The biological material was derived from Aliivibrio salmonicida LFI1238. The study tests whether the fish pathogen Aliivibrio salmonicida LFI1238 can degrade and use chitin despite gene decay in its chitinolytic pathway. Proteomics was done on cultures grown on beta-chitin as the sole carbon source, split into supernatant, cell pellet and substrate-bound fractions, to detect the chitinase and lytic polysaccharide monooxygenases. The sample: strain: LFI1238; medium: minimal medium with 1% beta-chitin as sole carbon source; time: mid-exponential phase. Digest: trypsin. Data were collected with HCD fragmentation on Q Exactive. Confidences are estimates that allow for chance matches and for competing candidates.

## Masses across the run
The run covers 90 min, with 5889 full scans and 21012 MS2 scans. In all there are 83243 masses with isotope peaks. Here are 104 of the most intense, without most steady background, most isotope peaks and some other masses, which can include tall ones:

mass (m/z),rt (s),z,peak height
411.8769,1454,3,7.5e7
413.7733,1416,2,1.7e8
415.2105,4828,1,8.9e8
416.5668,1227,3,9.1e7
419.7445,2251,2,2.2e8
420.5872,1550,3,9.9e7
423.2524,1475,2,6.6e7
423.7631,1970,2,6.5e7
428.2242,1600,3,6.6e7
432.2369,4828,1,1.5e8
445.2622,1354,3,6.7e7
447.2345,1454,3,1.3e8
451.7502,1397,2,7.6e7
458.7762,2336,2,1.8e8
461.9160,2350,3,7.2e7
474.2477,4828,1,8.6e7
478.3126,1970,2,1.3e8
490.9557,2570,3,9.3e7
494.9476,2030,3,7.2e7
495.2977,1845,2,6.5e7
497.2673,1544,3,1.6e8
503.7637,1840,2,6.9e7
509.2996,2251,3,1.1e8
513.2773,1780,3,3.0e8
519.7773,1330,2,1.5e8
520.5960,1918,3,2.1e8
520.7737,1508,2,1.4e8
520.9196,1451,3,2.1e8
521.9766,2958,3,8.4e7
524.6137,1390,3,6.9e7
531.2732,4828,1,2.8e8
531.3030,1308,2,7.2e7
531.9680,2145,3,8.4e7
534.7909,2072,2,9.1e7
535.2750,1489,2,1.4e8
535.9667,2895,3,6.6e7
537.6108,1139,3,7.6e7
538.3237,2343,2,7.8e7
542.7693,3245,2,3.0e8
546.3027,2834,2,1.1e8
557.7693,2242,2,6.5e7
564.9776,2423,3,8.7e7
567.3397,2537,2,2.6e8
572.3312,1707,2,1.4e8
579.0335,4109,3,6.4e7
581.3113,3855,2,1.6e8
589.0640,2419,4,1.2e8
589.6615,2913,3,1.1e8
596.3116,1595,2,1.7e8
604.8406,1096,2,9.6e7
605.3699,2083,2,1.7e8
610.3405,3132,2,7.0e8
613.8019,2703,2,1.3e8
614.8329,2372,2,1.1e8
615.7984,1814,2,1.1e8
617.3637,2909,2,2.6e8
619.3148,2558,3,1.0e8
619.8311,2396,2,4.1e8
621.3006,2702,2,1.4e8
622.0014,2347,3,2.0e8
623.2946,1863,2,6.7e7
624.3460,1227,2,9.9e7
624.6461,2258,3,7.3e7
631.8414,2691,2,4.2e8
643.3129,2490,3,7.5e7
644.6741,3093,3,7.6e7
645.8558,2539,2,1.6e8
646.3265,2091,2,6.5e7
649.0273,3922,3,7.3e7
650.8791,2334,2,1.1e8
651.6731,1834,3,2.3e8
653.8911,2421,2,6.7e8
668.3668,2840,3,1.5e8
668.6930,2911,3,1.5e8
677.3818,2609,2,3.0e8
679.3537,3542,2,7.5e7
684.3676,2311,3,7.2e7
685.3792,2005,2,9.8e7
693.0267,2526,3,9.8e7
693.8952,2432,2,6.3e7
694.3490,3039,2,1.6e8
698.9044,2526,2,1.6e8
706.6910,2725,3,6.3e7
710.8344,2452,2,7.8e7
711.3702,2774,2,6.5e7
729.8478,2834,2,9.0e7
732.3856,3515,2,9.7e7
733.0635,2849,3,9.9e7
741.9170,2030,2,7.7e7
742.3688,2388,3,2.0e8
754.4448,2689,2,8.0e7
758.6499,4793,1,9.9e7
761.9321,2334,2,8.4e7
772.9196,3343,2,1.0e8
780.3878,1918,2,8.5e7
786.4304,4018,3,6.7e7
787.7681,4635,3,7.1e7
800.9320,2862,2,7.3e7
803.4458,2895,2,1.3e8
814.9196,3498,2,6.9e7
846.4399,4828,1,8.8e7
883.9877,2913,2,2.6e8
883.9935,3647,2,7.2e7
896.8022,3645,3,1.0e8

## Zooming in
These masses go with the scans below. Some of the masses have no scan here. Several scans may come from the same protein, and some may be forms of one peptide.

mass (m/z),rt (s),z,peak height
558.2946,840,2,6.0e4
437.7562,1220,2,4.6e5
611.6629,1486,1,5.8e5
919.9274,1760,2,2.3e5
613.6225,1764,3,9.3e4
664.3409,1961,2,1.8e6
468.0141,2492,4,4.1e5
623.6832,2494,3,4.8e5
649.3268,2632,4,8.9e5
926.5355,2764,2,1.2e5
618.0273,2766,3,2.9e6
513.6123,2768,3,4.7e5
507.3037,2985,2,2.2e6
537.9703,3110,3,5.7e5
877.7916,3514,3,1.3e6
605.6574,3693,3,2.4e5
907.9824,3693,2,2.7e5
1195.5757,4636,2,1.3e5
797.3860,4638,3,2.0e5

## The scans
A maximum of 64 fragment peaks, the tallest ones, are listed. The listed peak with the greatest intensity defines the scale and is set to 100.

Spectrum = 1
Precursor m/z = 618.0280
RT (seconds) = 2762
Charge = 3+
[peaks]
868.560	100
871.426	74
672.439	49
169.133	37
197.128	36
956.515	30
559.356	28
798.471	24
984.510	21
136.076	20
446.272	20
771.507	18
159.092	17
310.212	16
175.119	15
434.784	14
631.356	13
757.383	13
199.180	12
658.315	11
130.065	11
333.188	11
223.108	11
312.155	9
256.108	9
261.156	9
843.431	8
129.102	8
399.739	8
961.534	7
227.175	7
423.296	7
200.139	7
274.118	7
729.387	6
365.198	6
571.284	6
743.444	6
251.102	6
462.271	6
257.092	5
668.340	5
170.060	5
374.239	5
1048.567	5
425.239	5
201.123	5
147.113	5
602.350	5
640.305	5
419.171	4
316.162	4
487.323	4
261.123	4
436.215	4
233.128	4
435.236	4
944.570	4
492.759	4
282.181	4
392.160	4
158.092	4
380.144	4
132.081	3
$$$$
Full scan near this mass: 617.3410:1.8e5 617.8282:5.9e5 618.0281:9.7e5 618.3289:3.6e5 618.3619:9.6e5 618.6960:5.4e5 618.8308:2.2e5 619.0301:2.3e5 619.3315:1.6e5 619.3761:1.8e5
Assignments:
* 158.092 = y1-17
* 169.133 = int PV-28
* 175.119 = y1
* 197.128 = int PV
* 199.180 = int II-28
* 201.123 = int LS
* 227.175 = int II
* 310.212 = int IPV
* 316.162 = y3-17
* 333.188 = y3
* 423.296 = int IPVI
* 434.784 = y8^2
* 436.215 = b8^2
* 446.272 = y4
* 492.759 = b9^2
* 559.356 = y5
* 571.284 = b5
* 640.305 = b6-18
* 658.315 = b6
* 672.439 = y6
* 729.387 = a7
* 757.383 = b7
* 771.507 = y7
* 843.431 = a8
* 868.560 = y8
* 871.426 = b8
* 956.515 = a9
* 984.510 = b9
Proposed peptide: GLRDESVNIPVIILSAR, high, 99%

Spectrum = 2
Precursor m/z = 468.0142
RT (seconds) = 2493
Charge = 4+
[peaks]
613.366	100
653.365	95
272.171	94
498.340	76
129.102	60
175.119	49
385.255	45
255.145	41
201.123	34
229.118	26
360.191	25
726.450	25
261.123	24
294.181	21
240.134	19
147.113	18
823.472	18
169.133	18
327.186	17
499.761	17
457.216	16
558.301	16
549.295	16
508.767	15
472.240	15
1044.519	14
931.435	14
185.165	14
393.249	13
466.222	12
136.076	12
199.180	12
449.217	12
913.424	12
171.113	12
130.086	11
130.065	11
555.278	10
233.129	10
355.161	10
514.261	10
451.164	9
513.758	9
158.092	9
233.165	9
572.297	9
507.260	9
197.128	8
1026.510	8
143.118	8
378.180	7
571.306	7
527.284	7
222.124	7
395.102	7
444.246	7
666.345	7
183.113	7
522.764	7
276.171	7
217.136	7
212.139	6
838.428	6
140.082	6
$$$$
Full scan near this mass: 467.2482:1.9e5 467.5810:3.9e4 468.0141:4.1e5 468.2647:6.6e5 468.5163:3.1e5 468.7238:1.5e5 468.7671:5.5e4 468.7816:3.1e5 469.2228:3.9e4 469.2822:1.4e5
Assignments:
* 158.092 = y1-17
* 175.119 = y1
* 183.113 = int SI-18
* 201.123 = int SI
* 229.118 = int DI
* 240.134 = b2-18
* 255.145 = y2-17
* 272.171 = y2
* 355.161 = b3-18
* 385.255 = y3
* 444.246 = int KDSI
* 457.216 = b8-18^2
* 466.222 = b8^2
* 472.240 = int IKDD
* 498.340 = y4
* 513.758 = b9-18^2
* 514.261 = b9-18^2 iso1
* 522.764 = b9^2
* 555.278 = b5-18
* 572.297 = b10^2
* 613.366 = y5
* 726.450 = y6
* 913.424 = b8-18
* 931.435 = b8
* 1026.510 = b9-18
* 1044.519 = b9
Proposed peptide: EKDSIKDDIVIDLLPR, high, 99%

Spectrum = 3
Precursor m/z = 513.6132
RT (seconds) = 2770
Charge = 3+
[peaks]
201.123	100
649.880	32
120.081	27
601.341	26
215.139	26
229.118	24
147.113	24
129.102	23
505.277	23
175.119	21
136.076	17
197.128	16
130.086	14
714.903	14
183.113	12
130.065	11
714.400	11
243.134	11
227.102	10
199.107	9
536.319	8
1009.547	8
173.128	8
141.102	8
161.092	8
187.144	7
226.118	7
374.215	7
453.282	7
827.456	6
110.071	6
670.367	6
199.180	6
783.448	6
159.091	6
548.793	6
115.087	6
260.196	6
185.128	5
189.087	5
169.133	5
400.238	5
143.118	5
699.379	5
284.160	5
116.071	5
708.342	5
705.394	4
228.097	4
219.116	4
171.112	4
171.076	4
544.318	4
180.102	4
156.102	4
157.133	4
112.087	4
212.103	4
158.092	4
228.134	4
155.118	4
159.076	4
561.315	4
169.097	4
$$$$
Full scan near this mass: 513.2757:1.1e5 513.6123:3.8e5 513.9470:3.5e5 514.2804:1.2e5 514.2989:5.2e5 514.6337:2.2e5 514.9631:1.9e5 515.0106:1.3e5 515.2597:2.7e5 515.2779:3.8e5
Assignments:
* 110.071 = H immonium
* 129.102 = y1-18
* 130.086 = y1-17
* 147.113 = y1
* 159.091 = W immonium
* 201.123 = a2
* 229.118 = b2
* 260.196 = y2
* 505.277 = y8^2
* 548.793 = y9^2
* 670.367 = y5
* 783.448 = y6
* 1009.547 = y8
Proposed peptide: DLLTSPELSHWLK, high, 99%

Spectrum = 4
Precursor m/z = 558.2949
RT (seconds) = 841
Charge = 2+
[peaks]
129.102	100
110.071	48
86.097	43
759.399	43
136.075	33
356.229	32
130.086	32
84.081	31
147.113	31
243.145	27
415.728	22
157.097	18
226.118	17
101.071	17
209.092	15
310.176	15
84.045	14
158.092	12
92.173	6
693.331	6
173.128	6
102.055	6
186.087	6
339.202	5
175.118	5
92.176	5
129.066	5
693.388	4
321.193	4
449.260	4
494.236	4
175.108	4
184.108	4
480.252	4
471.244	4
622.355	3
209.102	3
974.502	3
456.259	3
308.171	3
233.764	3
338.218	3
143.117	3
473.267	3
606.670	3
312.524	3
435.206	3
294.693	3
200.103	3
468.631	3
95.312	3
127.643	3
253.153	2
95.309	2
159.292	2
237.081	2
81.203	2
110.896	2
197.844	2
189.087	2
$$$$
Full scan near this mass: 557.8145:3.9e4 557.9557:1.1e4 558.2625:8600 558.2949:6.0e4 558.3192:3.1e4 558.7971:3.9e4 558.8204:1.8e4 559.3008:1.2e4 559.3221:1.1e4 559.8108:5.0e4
Assignments:
* 84.045 = E-18 immonium
* 84.081 = K-17 immonium
* 86.097 = L/I immonium
* 101.071 = Q immonium
* 102.055 = E immonium
* 110.071 = H immonium
* 129.102 = a2
* 130.086 = y1-17
* 136.075 = Y immonium
* 147.113 = y1
* 157.097 = b2
* 200.103 = int AQ
* 209.102 = int HA
* 310.176 = y2
* 415.728 = y7^2
* 471.244 = y8-18^2
* 480.252 = y8^2
* 494.236 = b5
* 622.355 = y5
* 693.331 = b7
* 693.388 = y6
Proposed peptide: GVEHAAQLYK, high, 99%

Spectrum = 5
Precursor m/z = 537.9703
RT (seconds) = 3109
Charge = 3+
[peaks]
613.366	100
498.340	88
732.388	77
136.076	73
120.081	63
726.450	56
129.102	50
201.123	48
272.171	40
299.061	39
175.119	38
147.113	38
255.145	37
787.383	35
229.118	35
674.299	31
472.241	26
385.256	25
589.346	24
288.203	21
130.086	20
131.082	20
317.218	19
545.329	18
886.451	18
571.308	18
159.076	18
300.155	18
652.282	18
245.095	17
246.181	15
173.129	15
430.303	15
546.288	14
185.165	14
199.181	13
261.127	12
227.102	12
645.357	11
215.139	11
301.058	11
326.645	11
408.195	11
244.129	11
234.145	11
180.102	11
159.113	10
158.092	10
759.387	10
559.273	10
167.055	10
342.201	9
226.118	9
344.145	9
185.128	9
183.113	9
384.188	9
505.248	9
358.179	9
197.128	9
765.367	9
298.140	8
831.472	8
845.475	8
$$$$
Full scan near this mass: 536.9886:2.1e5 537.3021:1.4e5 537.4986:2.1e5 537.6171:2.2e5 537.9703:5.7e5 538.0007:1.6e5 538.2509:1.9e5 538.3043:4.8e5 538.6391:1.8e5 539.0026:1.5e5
Relative to scan 2, this peptide measures about 257.14 Da lighter. Shared peaks include that scan's y1, y2, y3, y4, y5 and y6. Shifted by that mass: that scan's b8 to 674.299 (b6 here), b9 to 787.383 (b7 here).
Assignments:
* 158.092 = y1-17
* 175.119 = y1
* 255.145 = y2-17
* 272.171 = y2
* 298.140 = b3-18
* 342.201 = int IDL
* 344.145 = int DDI
* 385.256 = y3
* 472.241 = int IKDD
* 498.340 = y4
* 559.273 = b5
* 613.366 = y5
* 674.299 = b6
* 726.450 = y6
* 759.387 = a7
* 787.383 = b7
* 886.451 = b8
Proposed peptide: DSIKDDIVIDLLPR, high, 99%

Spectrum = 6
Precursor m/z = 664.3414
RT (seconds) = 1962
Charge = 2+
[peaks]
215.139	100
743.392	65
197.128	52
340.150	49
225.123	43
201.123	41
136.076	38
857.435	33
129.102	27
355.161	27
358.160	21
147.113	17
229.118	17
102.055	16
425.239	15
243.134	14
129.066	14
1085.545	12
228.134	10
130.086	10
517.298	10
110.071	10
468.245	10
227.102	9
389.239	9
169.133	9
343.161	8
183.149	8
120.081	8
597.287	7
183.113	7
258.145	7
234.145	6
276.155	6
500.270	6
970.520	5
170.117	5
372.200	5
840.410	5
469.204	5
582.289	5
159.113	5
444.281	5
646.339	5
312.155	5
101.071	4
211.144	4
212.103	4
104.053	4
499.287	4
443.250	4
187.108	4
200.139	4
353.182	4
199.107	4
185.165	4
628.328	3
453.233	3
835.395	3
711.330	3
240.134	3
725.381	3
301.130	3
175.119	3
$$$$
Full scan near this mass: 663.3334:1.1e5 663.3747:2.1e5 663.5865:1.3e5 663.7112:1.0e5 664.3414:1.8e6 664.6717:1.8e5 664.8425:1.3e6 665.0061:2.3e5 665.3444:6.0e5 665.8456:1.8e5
Assignments:
* 101.071 = Q immonium
* 102.055 = a1
* 129.102 = y1-18
* 130.086 = y1-17
* 147.113 = y1
* 199.107 = int PE-28
* 200.139 = int IN-28
* 201.123 = int ID-28
* 212.103 = int NP
* 215.139 = a2
* 225.123 = b2-18
* 227.102 = int PE
* 228.134 = int IN
* 229.118 = int ID
* 243.134 = b2
* 258.145 = y2-18
* 276.155 = y2
* 340.150 = b3-18
* 343.161 = int DIN
* 355.161 = int PEQ
* 358.160 = b3
* 372.200 = y6^2
* 389.239 = y3
* 453.233 = b4-18
* 468.245 = int PEQL
* 469.204 = int NPEQ
* 499.287 = y4-18
* 500.270 = y4-17
* 517.298 = y4
* 597.287 = int PEQLE
* 628.328 = y5-18
* 646.339 = y5
* 725.381 = y6-18
* 743.392 = y6
* 840.410 = y7-17
* 857.435 = y7
* 970.520 = y8
* 1085.545 = y9
Proposed peptide: EIDINPEQLEK, high, 99%

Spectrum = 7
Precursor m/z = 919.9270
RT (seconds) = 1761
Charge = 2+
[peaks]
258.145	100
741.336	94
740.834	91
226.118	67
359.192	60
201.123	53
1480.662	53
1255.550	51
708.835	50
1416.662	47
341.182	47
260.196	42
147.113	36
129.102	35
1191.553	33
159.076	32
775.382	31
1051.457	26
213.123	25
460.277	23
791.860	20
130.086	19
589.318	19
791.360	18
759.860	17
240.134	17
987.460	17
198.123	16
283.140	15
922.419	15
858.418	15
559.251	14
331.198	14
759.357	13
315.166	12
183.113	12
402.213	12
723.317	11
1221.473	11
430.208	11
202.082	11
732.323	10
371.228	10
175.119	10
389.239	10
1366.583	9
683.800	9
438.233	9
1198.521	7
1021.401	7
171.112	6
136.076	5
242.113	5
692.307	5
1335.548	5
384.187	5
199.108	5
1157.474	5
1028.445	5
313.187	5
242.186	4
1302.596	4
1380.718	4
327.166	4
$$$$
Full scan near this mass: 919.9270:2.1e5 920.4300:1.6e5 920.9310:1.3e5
Assignments:
* 129.102 = y1-18
* 130.086 = y1-17
* 147.113 = y1
* 159.076 = b2
* 171.112 = int TP-28
* 183.113 = int VT-18
* 198.123 = int PQ-28
* 199.108 = int TP
* 201.123 = int VT
* 226.118 = int PQ
* 240.134 = b3-18
* 242.186 = y2-18
* 258.145 = b3
* 260.196 = y2
* 283.140 = int PQG
* 327.166 = int TPQ
* 331.198 = a4
* 341.182 = b4-18
* 359.192 = b4
* 371.228 = y3-18
* 384.187 = int TPQG
* 389.239 = y3
* 430.208 = int PQGF
* 438.233 = b5-18
* 460.277 = y4
* 559.251 = int PQGFE
* 589.318 = y5
* 683.800 = y12-17^2
* 692.307 = y12^2
* 708.835 = y13-64^2
* 732.323 = y13-17^2
* 740.834 = y13^2
* 741.336 = y13^2 iso1
* 759.357 = y14-64^2
* 759.860 = y14-64^2 iso1
* 775.382 = y7
* 791.360 = y14^2
* 791.860 = y14^2 iso1
* 858.418 = y8-64
* 922.419 = y8
* 987.460 = y9-64
* 1051.457 = y9
* 1191.553 = y11-64
* 1198.521 = y10
* 1255.550 = y11
* 1366.583 = y12-17
* 1416.662 = y13-64
* 1480.662 = y13
Proposed peptide: TGVTPQGFEM(ox)GEEAELK, high, 99%

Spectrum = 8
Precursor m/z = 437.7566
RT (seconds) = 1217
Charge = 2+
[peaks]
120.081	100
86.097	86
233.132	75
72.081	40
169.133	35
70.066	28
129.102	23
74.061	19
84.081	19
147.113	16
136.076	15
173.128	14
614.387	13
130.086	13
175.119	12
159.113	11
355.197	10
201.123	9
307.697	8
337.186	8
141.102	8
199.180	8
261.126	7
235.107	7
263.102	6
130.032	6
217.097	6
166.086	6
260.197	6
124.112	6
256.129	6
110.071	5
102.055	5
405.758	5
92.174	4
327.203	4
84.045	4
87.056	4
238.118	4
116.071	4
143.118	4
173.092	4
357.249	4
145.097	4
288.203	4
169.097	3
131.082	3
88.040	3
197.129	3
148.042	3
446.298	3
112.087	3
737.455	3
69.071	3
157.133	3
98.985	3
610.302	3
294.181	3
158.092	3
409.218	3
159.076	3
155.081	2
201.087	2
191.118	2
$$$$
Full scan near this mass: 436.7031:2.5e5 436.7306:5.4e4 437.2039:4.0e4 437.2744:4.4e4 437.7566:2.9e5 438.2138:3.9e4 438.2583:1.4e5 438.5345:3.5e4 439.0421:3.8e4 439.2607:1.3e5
Assignments:
* 70.066 = P immonium
* 72.081 = V immonium
* 84.081 = K-17 immonium
* 86.097 = L/I immonium
* 129.102 = y1-18
* 130.086 = y1-17
* 147.113 = y1
* 197.129 = b2-64
* 233.132 = a2
* 238.118 = int PAS-18
* 256.129 = int PAS
* 260.197 = y2
* 261.126 = b2
* 294.181 = b3-64
* 307.697 = y6^2
* 355.197 = int PASV
* 405.758 = parent-64^2
* 446.298 = y4
* 614.387 = y6
Proposed peptide: M(ox)LPASVIK, high, 99%

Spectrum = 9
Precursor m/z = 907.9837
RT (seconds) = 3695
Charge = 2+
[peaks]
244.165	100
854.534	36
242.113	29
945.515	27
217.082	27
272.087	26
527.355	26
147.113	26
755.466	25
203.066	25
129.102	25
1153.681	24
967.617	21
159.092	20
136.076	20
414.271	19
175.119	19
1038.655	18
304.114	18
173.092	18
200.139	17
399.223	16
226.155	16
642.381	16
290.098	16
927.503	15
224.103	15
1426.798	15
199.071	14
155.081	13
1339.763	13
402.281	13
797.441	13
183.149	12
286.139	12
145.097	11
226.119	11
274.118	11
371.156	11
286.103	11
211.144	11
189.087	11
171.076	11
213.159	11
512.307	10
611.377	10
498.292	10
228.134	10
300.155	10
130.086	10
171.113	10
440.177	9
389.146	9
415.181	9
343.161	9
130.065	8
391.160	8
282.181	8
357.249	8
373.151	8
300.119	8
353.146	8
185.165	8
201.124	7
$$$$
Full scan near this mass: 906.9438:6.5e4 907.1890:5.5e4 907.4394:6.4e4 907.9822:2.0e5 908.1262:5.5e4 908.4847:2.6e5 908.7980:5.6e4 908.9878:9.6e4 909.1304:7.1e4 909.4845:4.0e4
Assignments:
* 129.102 = y1-18
* 130.086 = y1-17
* 145.097 = a2
* 147.113 = y1
* 155.081 = b2-18
* 159.092 = W immonium
* 171.076 = int TS-18
* 171.113 = int LG
* 173.092 = b2
* 183.149 = int LP-28
* 185.165 = int IV-28
* 189.087 = int TS
* 199.071 = int SE-18
* 211.144 = int LP
* 213.159 = int IV
* 217.082 = int SE
* 226.155 = y2-18
* 242.113 = b3-18
* 244.165 = y2
* 274.118 = int SW
* 286.103 = int SES-18
* 286.139 = int DLG
* 300.155 = int DAI
* 304.114 = int SES
* 357.249 = y3
* 371.156 = b4-18
* 373.151 = int WDA
* 389.146 = int SWD
* 399.223 = int DAIV
* 414.271 = y4
* 527.355 = y5
* 642.381 = y6
* 755.466 = y7
* 854.534 = y8
* 967.617 = y9
* 1038.655 = y10
* 1153.681 = y11
* 1339.763 = y12
* 1426.798 = y13
Proposed peptide: ATSESWDAIVLDLGLPK, high, 99%

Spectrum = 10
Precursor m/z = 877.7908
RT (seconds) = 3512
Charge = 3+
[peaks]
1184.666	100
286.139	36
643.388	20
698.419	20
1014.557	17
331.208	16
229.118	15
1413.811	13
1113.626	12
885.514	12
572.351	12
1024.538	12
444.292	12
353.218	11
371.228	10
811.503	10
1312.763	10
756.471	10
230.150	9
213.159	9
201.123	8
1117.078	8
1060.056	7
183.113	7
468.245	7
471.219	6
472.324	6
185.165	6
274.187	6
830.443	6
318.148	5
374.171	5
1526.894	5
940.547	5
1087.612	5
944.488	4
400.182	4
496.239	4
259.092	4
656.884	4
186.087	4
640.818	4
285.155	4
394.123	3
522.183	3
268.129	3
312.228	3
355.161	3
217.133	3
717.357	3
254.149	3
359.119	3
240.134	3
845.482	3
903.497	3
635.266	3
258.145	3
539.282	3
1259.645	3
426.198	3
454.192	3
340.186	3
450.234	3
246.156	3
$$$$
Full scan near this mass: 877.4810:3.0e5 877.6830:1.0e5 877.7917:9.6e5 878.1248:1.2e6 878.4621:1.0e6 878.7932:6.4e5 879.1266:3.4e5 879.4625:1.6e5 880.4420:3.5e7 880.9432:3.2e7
Assignments:
* 186.087 = int NA
* 201.123 = a2
* 229.118 = b2
* 230.150 = int TK
* 246.156 = y2
* 258.145 = a3
* 268.129 = b3-18
* 285.155 = int GLN
* 286.139 = b3
* 340.186 = int ELP
* 359.119 = int GADD
* 374.171 = int PFE
* 394.123 = int DDY
* 400.182 = int DGLN
* 472.324 = y4
* 496.239 = b5-17
* 656.884 = y11^2
* 698.419 = y6
* 811.503 = y7
* 845.482 = y14^2
* 940.547 = y8
* 1024.538 = y18^2
* 1060.056 = y19^2
* 1087.612 = y9
* 1117.078 = y20^2
* 1184.666 = y10
* 1259.645 = y23^2
* 1312.763 = y11
* 1413.811 = y12
* 1526.894 = y13
Proposed peptide: IDGLNAGADDYLTKPFELPELIAR, high, 99%

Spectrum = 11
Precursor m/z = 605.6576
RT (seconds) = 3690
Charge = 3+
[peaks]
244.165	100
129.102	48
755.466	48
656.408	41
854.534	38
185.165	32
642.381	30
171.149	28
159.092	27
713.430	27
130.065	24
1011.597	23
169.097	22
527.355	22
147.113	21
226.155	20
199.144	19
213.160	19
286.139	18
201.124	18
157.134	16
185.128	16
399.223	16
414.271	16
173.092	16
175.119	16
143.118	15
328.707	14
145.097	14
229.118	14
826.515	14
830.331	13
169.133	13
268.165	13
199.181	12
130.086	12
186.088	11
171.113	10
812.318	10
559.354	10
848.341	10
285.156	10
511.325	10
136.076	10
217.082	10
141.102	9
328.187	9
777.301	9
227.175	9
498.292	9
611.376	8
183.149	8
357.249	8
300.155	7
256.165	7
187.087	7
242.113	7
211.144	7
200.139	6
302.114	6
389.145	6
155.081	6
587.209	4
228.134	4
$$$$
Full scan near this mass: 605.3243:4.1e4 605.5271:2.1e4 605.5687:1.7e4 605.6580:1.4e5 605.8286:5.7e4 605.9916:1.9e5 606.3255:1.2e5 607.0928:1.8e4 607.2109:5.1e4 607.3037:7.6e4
Same neutral mass as scan 9, at another charge and at about the same time. Shared peaks include that scan's y1, y2, y3, y4, y5, y6, y7 and y8.
Assignments:
* 129.102 = y1-18
* 130.086 = y1-17
* 145.097 = a2
* 147.113 = y1
* 155.081 = b2-18
* 159.092 = W immonium
* 173.092 = b2
* 226.155 = y2-18
* 242.113 = b3-18
* 244.165 = y2
* 268.165 = int GLP
* 286.139 = int DLG
* 300.155 = int DAI
* 328.187 = int VLD
* 357.249 = y3
* 389.145 = int SWD
* 399.223 = int DAIV
* 414.271 = y4
* 527.355 = y5
* 642.381 = y6
* 755.466 = y7
* 777.301 = b7
* 830.331 = b8-18
* 848.341 = b8
* 854.534 = y8
Proposed peptide: ATSESWDAIVLDLGLPK, high, 99%

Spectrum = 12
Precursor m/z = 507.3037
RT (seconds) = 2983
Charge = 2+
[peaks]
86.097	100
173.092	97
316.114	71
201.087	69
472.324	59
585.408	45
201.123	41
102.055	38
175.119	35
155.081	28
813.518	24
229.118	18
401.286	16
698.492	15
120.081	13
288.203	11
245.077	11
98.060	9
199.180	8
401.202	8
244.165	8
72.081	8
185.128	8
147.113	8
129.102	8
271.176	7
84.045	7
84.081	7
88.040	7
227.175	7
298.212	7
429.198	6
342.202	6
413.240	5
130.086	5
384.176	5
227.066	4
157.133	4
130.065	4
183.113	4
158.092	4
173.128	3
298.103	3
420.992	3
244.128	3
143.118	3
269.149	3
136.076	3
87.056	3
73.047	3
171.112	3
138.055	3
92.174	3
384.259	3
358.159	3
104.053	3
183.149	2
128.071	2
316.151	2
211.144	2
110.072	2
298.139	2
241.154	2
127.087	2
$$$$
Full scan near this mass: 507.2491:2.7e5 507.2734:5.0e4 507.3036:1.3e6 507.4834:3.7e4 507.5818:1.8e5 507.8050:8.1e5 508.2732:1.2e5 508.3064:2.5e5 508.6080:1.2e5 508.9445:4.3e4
Assignments:
* 84.045 = E-18 immonium
* 86.097 = L/I immonium
* 88.040 = D immonium
* 102.055 = E immonium
* 157.133 = int LA-28
* 158.092 = y1-17
* 173.092 = a2
* 175.119 = y1
* 185.128 = int LA
* 199.180 = int LL-28
* 201.087 = b2
* 201.123 = int DL-28
* 227.066 = int ED-18
* 227.175 = int LL
* 229.118 = int DL
* 245.077 = int ED
* 271.176 = y2-17
* 288.203 = y2
* 298.103 = b3-18
* 298.212 = int LLA
* 316.114 = b3
* 342.202 = int DLL
* 358.159 = int EDL
* 384.259 = y3-17
* 401.202 = a4
* 401.286 = y3
* 413.240 = int DLLA
* 429.198 = b4
* 472.324 = y4
* 585.408 = y5
* 698.492 = y6
* 813.518 = y7
Proposed peptide: AEDLLALLR, high, 99%

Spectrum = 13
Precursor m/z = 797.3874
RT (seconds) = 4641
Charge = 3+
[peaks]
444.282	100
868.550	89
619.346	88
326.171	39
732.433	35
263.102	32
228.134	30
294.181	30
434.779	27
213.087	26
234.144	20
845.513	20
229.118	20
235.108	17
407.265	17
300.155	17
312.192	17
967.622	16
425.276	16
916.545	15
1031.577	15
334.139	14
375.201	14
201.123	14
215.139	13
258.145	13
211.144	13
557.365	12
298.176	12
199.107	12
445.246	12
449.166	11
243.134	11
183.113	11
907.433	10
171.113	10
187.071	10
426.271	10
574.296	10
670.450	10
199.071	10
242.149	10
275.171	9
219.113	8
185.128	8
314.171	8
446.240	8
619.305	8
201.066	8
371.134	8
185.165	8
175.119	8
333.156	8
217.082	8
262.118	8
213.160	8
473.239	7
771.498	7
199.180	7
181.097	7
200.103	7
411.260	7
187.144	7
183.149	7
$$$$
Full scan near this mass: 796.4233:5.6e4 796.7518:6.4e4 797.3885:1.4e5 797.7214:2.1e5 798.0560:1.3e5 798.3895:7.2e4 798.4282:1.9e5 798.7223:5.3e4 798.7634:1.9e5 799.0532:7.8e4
Assignments:
* 235.108 = a2
* 263.102 = b2
* 294.181 = y2
* 300.155 = int LDA
* 326.171 = int LPD
* 334.139 = b3
* 407.265 = y3
* 449.166 = b4
* 473.239 = int PDLF
* 619.346 = y5
* 732.433 = y6
* 845.513 = y7
* 916.545 = y8
* 1031.577 = y9
Proposed peptide: FDADFSLM(ox)SSELDALLPDLFK, high, 99%

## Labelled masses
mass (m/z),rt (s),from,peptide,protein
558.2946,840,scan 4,GVEHAAQLYK,Carbohydrate deacetylase (B6EL86)
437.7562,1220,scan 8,M(ox)LPASVIK,rdgC
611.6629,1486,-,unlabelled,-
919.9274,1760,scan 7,TGVTPQGFEM(ox)GEEAELK,rdgC
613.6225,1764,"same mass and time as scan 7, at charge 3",TGVTPQGFEM(ox)GEEAELK,rdgC
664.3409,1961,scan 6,EIDINPEQLEK,rdgC
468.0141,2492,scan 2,EKDSIKDDIVIDLLPR,rdgC
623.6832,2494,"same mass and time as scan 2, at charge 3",EKDSIKDDIVIDLLPR,rdgC
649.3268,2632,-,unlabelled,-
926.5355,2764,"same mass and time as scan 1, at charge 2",GLRDESVNIPVIILSAR,Transcriptional regulator (B6EH82)
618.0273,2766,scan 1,GLRDESVNIPVIILSAR,Transcriptional regulator (B6EH82)
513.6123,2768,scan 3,DLLTSPELSHWLK,Carbohydrate deacetylase (B6EL86)
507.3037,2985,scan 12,AEDLLALLR,rdgC
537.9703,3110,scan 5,DSIKDDIVIDLLPR,rdgC
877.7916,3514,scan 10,IDGLNAGADDYLTKPFELPELIAR,Transcriptional regulator (B6EH82)
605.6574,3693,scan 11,ATSESWDAIVLDLGLPK,Transcriptional regulator (B6EH82)
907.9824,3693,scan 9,ATSESWDAIVLDLGLPK,Transcriptional regulator (B6EH82)
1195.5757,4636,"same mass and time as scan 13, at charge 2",FDADFSLM(ox)SSELDALLPDLFK,rdgC
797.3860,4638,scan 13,FDADFSLM(ox)SSELDALLPDLFK,rdgC

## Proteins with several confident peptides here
- Scans 1, 9, 10 and 11: 3 peptides of Transcriptional regulator (VSAL_I1979, B6EH82). These scans cover residues 40-56, 65-81 and 88-111 of its 219 residues.
- Scans 2, 5, 6, 7, 8, 12 and 13: 7 peptides of Recombination-associated protein RdgC (rdgC, B6EK88). These scans cover residues 15-25, 74-81, 103-118, 147-155, 182-198 and 275-295 of its 304 residues.
- Scans 3 and 4: 2 peptides of Carbohydrate deacetylase (VSAL_I1501, B6EL86). These scans cover residues 40-49 and 228-240 of its 253 residues.